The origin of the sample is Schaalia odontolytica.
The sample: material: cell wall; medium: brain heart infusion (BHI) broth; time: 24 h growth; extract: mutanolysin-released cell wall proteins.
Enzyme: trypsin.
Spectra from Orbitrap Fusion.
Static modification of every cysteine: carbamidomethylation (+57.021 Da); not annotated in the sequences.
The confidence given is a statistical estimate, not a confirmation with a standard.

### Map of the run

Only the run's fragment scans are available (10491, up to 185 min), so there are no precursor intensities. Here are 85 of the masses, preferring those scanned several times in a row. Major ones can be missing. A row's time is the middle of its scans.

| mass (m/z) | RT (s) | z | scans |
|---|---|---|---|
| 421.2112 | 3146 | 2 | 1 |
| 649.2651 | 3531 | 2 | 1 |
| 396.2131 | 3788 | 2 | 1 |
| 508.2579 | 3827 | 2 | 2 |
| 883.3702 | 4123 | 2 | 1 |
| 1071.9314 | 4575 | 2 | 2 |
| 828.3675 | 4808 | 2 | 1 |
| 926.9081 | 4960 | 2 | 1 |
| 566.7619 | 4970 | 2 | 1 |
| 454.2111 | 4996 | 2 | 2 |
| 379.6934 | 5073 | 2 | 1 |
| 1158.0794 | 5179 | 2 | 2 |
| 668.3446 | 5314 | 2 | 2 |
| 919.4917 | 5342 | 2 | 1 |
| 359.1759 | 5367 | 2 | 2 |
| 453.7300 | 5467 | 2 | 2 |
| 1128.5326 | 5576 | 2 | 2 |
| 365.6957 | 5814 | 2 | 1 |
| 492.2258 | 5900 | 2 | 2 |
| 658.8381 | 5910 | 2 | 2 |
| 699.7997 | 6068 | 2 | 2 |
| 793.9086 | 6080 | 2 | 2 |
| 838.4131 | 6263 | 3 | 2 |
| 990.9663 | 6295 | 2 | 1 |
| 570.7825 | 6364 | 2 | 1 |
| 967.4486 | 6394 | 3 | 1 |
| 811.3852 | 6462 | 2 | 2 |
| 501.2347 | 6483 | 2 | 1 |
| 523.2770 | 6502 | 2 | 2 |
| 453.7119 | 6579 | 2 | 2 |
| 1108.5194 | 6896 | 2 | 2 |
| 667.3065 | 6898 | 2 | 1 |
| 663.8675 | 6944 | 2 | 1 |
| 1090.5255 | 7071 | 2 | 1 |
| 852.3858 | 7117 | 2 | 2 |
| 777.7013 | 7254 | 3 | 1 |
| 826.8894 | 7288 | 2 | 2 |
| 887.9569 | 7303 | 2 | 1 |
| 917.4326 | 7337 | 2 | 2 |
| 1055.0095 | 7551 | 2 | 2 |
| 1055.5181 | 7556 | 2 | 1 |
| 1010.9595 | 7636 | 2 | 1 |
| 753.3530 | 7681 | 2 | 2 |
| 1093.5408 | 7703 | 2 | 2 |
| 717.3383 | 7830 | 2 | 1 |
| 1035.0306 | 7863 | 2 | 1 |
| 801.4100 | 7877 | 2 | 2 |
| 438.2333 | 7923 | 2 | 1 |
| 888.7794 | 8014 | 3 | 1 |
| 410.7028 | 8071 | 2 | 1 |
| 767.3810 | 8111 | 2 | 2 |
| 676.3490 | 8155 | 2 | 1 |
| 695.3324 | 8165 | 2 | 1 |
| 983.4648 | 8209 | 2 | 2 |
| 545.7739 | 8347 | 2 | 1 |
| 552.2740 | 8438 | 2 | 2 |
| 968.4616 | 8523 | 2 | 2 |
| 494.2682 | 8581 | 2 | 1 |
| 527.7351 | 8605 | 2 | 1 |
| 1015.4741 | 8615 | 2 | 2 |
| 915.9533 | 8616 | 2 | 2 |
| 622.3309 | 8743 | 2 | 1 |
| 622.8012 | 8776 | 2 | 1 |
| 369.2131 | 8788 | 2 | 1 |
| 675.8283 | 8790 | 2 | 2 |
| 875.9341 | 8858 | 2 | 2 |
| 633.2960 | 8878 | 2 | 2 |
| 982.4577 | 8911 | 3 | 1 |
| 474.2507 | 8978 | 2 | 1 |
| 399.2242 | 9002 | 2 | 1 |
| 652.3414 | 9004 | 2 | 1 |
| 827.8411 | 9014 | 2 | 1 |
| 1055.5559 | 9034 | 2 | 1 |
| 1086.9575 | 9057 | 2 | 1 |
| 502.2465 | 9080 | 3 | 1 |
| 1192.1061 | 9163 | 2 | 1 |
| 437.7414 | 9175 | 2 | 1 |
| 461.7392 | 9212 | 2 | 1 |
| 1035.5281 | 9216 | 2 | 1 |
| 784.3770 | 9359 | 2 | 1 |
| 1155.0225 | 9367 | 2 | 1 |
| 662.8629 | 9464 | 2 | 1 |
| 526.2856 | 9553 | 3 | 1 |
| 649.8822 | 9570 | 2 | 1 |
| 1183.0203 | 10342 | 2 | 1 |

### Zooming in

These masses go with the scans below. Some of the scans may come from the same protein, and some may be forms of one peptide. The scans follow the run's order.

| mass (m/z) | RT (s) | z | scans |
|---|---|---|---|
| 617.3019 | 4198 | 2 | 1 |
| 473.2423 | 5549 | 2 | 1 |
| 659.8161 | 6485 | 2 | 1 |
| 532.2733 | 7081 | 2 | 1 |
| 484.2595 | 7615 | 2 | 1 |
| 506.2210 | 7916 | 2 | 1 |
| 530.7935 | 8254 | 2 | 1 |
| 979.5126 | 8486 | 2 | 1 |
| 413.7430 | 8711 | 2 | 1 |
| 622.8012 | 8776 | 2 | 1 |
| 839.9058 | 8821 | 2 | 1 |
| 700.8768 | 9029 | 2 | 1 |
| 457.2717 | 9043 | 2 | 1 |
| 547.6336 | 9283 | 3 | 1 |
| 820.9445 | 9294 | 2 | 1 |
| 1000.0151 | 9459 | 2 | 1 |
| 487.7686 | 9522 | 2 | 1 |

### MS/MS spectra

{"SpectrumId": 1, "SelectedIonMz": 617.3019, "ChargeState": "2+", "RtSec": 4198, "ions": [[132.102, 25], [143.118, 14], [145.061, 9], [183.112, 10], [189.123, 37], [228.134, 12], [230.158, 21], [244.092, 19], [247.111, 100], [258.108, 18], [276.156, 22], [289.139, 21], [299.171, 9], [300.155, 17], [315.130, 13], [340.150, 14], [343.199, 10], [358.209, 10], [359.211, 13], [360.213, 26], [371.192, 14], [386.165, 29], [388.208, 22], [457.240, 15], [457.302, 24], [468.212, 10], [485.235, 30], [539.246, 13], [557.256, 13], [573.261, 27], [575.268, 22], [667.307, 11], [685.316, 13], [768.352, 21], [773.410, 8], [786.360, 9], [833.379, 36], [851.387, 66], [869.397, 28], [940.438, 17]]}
Top hit: QVEAEQTTASGL
Match confidence: 0.99
Matched peaks: 132.10 is y1, 189.12 is y2, 228.13 is b2, 276.16 is y3, 300.16 is int VEA, 340.15 is b3-NH3, 539.25 is b5-H2O, 557.26 is b5, 667.31 is b6-H2O, 685.32 is b6, 768.35 is b7-H2O, 786.36 is b7, 869.40 is b8-H2O, 940.44 is b9-H2O

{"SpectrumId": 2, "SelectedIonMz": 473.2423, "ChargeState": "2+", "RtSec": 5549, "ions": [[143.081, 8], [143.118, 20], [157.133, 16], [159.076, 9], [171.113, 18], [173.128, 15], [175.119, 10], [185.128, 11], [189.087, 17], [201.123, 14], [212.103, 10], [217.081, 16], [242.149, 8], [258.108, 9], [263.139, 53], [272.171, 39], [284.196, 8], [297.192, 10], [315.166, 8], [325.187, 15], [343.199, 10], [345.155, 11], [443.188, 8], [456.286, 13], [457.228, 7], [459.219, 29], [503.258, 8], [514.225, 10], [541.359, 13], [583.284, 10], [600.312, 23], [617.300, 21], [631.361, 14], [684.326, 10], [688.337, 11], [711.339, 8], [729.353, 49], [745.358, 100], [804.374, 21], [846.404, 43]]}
Top hit: VTGANAEQR
Match confidence: 0.99
Matched peaks: 173.13 is a2, 175.12 is y1, 201.12 is b2, 443.19 is int NAEQ, 503.26 is y4, 617.30 is y5, 688.34 is y6, 745.36 is y7, 846.40 is y8

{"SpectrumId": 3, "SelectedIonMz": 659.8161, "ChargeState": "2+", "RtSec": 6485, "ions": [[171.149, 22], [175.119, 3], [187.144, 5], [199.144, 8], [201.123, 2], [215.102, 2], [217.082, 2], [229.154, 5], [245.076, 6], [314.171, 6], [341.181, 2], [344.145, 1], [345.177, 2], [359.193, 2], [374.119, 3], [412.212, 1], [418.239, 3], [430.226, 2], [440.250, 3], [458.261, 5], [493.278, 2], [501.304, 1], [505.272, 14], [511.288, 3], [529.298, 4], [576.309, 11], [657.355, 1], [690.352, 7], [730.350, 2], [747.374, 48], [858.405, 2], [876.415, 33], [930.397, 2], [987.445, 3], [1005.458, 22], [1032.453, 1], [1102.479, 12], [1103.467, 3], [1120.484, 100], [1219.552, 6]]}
Top hit: VVDEEGNASGSVR
Match confidence: 0.99
Matched peaks: 171.15 is a2, 175.12 is y1, 199.14 is b2, 215.10 is int VD, 217.08 is int DE-CO, 245.08 is int DE, 314.17 is b3, 344.15 is int VDE, 374.12 is int DEE, 418.24 is y4, 505.27 is y5, 576.31 is y6, 690.35 is y7, 730.35 is y8-NH3, 747.37 is y8, 858.41 is y9-H2O, 876.42 is y9, 987.45 is y10-H2O, 1005.46 is y10, 1102.48 is y11-H2O, 1103.47 is y11-NH3, 1120.48 is y11, 1219.55 is y12

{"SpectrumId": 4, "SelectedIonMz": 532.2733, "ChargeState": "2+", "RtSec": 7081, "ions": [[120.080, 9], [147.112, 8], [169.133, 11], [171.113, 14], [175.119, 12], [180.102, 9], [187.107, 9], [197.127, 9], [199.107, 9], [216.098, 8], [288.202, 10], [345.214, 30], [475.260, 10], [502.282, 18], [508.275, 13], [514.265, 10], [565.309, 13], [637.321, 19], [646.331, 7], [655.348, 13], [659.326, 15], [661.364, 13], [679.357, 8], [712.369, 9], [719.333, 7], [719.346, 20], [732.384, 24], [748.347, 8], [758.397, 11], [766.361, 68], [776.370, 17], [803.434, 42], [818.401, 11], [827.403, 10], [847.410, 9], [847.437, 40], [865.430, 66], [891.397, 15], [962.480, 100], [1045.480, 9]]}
Top hit: TPVEEYPTK
Match confidence: 0.90
Matched peaks: 147.11 is y1, 169.13 is int PV-CO, 171.11 is a2, 197.13 is int PV, 199.11 is b2, 345.21 is y3, 508.28 is y4, 637.32 is y5, 719.33 is b6, 748.35 is y6-H2O, 766.36 is y6, 847.41 is y7-H2O, 865.43 is y7, 962.48 is y8

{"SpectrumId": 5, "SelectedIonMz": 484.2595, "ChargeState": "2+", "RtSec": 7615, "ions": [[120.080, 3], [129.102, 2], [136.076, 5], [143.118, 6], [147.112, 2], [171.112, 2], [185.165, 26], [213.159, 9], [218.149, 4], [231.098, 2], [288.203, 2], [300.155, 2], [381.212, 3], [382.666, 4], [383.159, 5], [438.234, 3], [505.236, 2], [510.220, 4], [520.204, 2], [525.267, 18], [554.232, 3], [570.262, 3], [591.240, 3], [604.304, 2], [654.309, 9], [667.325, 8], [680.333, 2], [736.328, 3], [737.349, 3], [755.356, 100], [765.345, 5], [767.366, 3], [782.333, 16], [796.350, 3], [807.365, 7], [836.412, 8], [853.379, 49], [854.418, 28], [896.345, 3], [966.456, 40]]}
Top hit: IVTESGYAK
Match confidence: 0.99
Matched peaks: 129.10 is y1-H2O, 136.08 is Imm-Y, 147.11 is y1, 185.17 is a2, 213.16 is b2, 218.15 is y2, 231.10 is int TE, 381.21 is y3, 438.23 is y4, 525.27 is y5, 654.31 is y6, 737.35 is y7-H2O, 755.36 is y7, 836.41 is y8-H2O, 854.42 is y8

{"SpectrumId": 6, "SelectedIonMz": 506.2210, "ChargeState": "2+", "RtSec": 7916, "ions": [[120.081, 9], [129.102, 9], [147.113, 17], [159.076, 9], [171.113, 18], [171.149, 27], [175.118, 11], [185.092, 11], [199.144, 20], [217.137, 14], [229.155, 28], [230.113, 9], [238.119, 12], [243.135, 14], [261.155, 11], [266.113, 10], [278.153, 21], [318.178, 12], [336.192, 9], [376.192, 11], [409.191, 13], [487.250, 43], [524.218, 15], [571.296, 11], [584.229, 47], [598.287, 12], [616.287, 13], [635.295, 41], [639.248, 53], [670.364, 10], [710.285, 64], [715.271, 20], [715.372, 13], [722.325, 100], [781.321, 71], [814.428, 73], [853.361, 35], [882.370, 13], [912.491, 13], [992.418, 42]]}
Top hit: SAMSGAMGGSR
Match confidence: 0.99
Matched peaks: 159.08 is b2, 175.12 is y1, 376.19 is y4, 635.30 is y7, 722.33 is y8, 853.36 is y9

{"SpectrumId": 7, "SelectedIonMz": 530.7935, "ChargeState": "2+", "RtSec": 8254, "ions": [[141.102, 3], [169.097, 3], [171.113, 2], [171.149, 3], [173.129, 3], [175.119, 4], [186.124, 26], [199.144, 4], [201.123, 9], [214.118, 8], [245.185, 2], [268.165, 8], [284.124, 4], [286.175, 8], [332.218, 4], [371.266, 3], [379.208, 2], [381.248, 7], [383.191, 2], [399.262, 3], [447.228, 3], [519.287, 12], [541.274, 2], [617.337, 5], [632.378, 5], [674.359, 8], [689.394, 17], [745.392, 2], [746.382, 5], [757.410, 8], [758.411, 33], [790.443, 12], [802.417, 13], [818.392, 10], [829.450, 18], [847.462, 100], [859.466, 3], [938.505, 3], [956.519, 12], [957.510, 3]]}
Top hit: NVGTGLGTSVR
Match confidence: 0.99
Matched peaks: 171.11 is int GL, 175.12 is y1, 186.12 is a2, 214.12 is b2, 519.29 is y5, 632.38 is y6, 689.39 is y7, 790.44 is y8, 829.45 is y9-H2O, 847.46 is y9

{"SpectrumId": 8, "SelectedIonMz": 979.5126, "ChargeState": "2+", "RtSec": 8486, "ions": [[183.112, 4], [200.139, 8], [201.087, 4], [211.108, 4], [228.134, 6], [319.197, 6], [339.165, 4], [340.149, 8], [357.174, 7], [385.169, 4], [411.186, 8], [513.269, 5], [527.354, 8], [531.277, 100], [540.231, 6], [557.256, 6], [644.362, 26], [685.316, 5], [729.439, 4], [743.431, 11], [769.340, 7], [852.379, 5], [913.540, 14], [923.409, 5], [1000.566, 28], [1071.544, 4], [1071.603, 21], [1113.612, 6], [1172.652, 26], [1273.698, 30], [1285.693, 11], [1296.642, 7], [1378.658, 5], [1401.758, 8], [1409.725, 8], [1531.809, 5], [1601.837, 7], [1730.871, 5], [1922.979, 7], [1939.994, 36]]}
Against scan 1, this peptide measures about 724.42 Da heavier. The peaks in common include that scan's b2, b5 and b6. Shifted by that mass: that scan's y2 to 913.54 (y9 here), y3 to 1000.57 (y10 here).
Top hit: QVEAEQTTASGLVIPDTAK
Match confidence: 0.99
Matched peaks: 200.14 is a2, 201.09 is int EA, 211.11 is b2-NH3, 228.13 is b2, 319.20 is y3, 339.17 is b3-H2O, 340.15 is b3-NH3, 357.17 is b3, 385.17 is int PDTA, 411.19 is b4-NH3, 513.27 is y5-H2O, 531.28 is y5, 540.23 is b5-NH3, 557.26 is b5, 644.36 is y6, 685.32 is b6, 743.43 is y7, 769.34 is b7-NH3, 913.54 is y9, 1000.57 is y10, 1071.60 is y11, 1172.65 is y12, 1273.70 is y13, 1296.64 is b13-H2O, 1401.76 is y14, 1409.73 is b14-H2O, 1601.84 is y16, 1730.87 is y17

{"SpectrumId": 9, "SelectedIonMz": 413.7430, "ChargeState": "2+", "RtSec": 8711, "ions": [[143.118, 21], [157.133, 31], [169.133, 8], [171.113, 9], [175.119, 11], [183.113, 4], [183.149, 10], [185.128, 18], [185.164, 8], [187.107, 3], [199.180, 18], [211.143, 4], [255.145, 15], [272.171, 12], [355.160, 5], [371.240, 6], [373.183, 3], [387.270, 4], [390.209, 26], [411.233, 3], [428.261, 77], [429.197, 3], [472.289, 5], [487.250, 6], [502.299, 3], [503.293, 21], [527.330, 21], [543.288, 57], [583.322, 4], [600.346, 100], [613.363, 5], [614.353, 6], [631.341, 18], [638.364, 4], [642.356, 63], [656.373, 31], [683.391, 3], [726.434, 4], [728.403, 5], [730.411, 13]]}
Top hit: ALVDGVPR
Match confidence: 0.99
Matched peaks: 157.13 is a2, 175.12 is y1, 185.13 is b2, 255.15 is y2-NH3, 272.17 is y2, 371.24 is y3, 411.23 is y4-NH3, 428.26 is y4, 543.29 is y5, 642.36 is y6

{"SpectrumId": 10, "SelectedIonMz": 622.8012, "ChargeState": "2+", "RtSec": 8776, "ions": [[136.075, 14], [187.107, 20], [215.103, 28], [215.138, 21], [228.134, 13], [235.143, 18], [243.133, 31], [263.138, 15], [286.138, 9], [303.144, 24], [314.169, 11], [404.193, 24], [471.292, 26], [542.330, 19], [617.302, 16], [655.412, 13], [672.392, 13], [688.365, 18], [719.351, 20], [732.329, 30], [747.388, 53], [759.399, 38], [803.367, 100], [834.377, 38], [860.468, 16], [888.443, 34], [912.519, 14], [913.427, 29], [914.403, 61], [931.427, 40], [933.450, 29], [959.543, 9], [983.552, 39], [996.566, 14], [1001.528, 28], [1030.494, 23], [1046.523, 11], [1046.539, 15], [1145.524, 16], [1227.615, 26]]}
Top hit: VDVQADNVTHF
Match confidence: 0.99
Matched peaks: 187.11 is a2, 215.10 is b2, 228.13 is int VQ, 303.14 is y2, 314.17 is b3, 404.19 is y3, 617.30 is y5, 732.33 is y6, 803.37 is y7, 914.40 is y8-NH3, 931.43 is y8, 1030.49 is y9, 1145.52 is y10

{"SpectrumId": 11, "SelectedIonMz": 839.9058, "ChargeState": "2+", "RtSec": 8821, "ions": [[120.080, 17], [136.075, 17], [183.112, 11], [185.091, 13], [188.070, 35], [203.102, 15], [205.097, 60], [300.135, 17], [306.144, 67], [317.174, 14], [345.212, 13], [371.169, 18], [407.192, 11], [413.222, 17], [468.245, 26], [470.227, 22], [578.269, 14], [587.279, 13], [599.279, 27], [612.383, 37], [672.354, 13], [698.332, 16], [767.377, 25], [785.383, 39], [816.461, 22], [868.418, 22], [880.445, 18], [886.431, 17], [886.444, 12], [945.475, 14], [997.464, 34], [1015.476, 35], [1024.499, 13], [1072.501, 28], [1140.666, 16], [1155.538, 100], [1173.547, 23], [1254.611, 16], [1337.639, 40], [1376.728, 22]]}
Top hit: MPALGESVTEGTVTTW
Match confidence: 0.95
Other contenders: PMALGESVTEGTVTTW [0.05]
Two adjacent residues could be the other way round.
Matched peaks for the leading candidate: 185.09 is int TT-H2O, 203.10 is int TT, 205.10 is y1, 300.14 is b3, 306.14 is y2, 407.19 is y3, 413.22 is b4, 468.25 is int PALGE, 599.28 is b6, 767.38 is b8-H2O, 785.38 is b8, 868.42 is b9-H2O, 886.43 is b9, 997.46 is b10-H2O, 1015.48 is b10, 1072.50 is b11, 1155.54 is b12-H2O, 1173.55 is b12, 1254.61 is b13-H2O

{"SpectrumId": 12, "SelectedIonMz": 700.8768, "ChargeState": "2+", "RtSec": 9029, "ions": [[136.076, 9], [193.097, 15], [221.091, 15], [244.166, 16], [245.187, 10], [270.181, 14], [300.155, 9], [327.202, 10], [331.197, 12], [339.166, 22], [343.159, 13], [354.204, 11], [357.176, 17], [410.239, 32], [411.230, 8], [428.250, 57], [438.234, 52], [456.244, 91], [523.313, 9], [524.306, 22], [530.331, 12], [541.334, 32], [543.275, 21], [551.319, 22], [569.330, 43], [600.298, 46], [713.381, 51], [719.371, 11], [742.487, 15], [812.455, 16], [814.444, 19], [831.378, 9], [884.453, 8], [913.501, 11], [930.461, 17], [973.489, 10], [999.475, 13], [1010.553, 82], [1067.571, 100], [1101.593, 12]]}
Top hit: GYIGPTVLGPN[+0.9840]SPK
Match confidence: 0.95
Matched peaks: 136.08 is Imm-Y, 193.10 is a2, 221.09 is b2, 244.17 is y2, 270.18 is int VLG, 331.20 is y3, 543.28 is y5, 600.30 is y6, 713.38 is y7, 812.46 is y8, 913.50 is y9, 1010.55 is y10, 1067.57 is y11

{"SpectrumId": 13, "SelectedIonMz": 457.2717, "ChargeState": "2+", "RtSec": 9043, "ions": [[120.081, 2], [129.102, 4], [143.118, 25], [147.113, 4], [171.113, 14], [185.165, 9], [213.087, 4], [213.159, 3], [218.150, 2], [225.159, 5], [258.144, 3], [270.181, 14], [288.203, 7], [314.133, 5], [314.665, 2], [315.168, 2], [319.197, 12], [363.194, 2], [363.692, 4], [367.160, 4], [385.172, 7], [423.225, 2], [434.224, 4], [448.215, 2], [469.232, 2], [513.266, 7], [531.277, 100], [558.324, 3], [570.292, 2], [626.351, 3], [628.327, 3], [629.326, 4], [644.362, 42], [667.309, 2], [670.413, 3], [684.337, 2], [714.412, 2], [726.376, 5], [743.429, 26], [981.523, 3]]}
Against scan 8, the neutral mass is about 1044.48 Da lighter. Recurring here: scan 8's y3, y5, y6 and y7.
Top hit: GLVIPDTAK
Match confidence: 0.99
Matched peaks: 129.10 is y1-H2O, 143.12 is a2, 147.11 is y1, 171.11 is b2, 185.17 is int LV-CO, 213.09 is int PD, 213.16 is int LV, 218.15 is y2, 270.18 is b3, 314.13 is int PDT, 319.20 is y3, 385.17 is int PDTA, 434.22 is y4, 513.27 is y5-H2O, 531.28 is y5, 626.35 is y6-H2O, 644.36 is y6, 743.43 is y7

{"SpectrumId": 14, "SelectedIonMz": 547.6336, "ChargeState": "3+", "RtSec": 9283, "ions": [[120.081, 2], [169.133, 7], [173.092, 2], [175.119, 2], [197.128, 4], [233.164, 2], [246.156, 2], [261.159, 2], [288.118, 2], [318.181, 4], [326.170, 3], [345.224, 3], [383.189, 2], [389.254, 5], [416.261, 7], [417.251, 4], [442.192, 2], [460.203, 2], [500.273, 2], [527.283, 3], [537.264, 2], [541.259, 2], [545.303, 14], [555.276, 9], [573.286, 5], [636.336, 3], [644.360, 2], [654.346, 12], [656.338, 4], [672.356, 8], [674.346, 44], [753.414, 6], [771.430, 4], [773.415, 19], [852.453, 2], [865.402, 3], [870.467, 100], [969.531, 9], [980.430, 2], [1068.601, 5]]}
Top hit: ATGETIVVPVEEAVAR
Match confidence: 0.99
Matched peaks: 169.13 is int VP-CO, 173.09 is b2, 175.12 is y1, 197.13 is int VP, 246.16 is y2, 288.12 is int TGE, 326.17 is int PVE, 345.22 is y3, 416.26 is y4, 442.19 is b5-H2O, 460.20 is b5, 545.30 is y5, 555.28 is b6-H2O, 573.29 is b6, 644.36 is a7, 654.35 is b7-H2O, 656.34 is y6-H2O, 672.36 is b7, 674.35 is y6, 753.41 is b8-H2O, 771.43 is b8, 773.42 is y7, 852.45 is y8-H2O, 870.47 is y8, 969.53 is y9, 1068.60 is y10

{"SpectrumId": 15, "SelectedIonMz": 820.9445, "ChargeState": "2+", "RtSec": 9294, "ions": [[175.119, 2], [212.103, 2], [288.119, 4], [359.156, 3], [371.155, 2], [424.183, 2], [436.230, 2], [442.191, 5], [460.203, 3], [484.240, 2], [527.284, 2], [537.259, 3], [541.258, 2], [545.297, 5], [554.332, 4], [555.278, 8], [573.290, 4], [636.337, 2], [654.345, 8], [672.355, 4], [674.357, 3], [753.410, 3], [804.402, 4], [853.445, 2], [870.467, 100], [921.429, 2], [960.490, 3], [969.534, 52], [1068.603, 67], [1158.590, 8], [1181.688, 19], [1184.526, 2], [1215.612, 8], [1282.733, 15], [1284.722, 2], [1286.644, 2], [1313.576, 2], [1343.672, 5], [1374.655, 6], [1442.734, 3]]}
The same neutral mass as scan 14, at another charge and at about the same time. Recurring here: that scan's b5, b6, b7, y1, y8, y9 and y10.
Top hit: ATGETIVVPVEEAVAR
Match confidence: 0.99
Matched peaks: 175.12 is y1, 212.10 is b3-H2O, 288.12 is int TGE, 359.16 is b4, 442.19 is b5-H2O, 460.20 is b5, 555.28 is b6-H2O, 573.29 is b6, 654.35 is b7-H2O, 672.36 is b7, 753.41 is b8-H2O, 853.45 is y8-NH3, 870.47 is y8, 969.53 is y9, 1068.60 is y10, 1181.69 is y11, 1282.73 is y12

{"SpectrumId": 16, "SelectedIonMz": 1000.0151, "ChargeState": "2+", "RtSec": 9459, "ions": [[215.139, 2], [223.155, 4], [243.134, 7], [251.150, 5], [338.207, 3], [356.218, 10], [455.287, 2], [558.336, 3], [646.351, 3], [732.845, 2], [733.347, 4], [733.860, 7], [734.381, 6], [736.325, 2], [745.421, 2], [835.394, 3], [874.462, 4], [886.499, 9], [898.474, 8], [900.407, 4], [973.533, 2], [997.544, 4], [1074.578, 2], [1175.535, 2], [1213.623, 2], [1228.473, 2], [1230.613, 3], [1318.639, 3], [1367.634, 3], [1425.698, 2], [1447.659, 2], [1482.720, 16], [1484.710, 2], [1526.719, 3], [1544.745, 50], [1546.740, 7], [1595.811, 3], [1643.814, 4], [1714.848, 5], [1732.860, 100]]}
Top hit: EILVPEDETVEVGTEIAR
Match confidence: 0.99
Matched peaks: 215.14 is a2, 243.13 is b2, 338.21 is b3-H2O, 356.22 is b3, 455.29 is b4, 646.35 is y6, 745.42 is y7, 874.46 is y8, 973.53 is y9, 1074.58 is y10, 1318.64 is y12, 1526.72 is y14-H2O, 1544.75 is y14, 1643.81 is y15

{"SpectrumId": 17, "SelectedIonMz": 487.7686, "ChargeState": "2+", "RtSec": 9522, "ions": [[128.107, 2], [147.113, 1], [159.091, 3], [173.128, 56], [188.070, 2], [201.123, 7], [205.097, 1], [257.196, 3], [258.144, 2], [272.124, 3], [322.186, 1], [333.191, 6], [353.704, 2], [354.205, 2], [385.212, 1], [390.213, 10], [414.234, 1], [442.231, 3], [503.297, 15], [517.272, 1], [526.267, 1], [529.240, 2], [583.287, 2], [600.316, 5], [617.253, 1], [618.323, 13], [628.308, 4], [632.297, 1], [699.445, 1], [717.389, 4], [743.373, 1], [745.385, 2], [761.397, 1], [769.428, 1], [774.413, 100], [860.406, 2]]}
Top hit: SIGVDLGWK
Match confidence: 0.99
Matched peaks: 147.11 is y1, 159.09 is Imm-W, 173.13 is a2, 201.12 is b2, 258.14 is b3, 272.12 is int GVD, 333.19 is y2, 390.21 is y3, 503.30 is y4, 600.32 is y5-H2O, 618.32 is y5, 717.39 is y6, 774.41 is y7

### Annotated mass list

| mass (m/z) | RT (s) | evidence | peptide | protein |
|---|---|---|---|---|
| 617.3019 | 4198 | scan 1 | QVEAEQTTASGL | groS |
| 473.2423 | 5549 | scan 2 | VTGANAEQR | proS |
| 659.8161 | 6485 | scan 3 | VVDEEGNASGSVR | proS |
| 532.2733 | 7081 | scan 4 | TPVEEYPTK | gyrA |
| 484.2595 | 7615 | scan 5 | IVTESGYAK | gyrA |
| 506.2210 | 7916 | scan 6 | SAMSGAMGGSR | proS |
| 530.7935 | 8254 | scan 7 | NVGTGLGTSVR | UDP-glucose 4-epimerase (A0A0V8RXN7) |
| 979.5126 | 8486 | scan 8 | QVEAEQTTASGLVIPDTAK | groS |
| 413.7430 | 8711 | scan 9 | ALVDGVPR | gyrA |
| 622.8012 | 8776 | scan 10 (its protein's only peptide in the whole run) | VDVQADNVTHF | Uncharacterized protein (A0A0V8RRC4) (rests on one peptide) |
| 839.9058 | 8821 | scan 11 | MPALGESVTEGTVTTW | Dihydrolipoamide acetyltransferase component of pyruvate dehydrogenase complex (A0A0V8RQF9) |
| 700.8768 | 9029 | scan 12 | GYIGPTVLGPN[+0.9840]SPK | proS |
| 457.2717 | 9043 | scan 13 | GLVIPDTAK | groS |
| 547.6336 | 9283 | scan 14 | ATGETIVVPVEEAVAR | proS |
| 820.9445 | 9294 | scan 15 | ATGETIVVPVEEAVAR | proS |
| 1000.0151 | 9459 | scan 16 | EILVPEDETVEVGTEIAR | Dihydrolipoamide acetyltransferase component of pyruvate dehydrogenase complex (A0A0V8RQF9) |
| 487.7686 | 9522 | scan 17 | SIGVDLGWK | UDP-glucose 4-epimerase (A0A0V8RXN7) |

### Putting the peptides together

- Scans 1, 8 and 13: 3 peptides of Co-chaperonin GroES (groS, A0A0V8RY11). These scans cover residues 16-34 of its 98 residues.
- Scans 2, 3, 6, 12, 14 and 15: 5 peptides of Proline--tRNA ligase (proS, A0A0V8RT36). These scans cover residues 198-208, 346-359, 361-373, 387-395 and 575-590 of its 602 residues.
- Scans 4, 5 and 9: 3 peptides of DNA gyrase subunit A (gyrA, A0A0V8RYX9). These scans cover residues 349-356, 732-740 and 742-750 of its 876 residues.
- Scans 7 and 17: 2 peptides of UDP-glucose 4-epimerase (APY09_00195, A0A0V8RXN7). These scans cover residues 250-260 and 295-303 of its 331 residues.
- Scans 11 and 16: 2 peptides of Dihydrolipoamide acetyltransferase component of pyruvate dehydrogenase complex (APY09_07505, A0A0V8RQF9). These scans cover residues 7-22 and 58-75 of its 573 residues.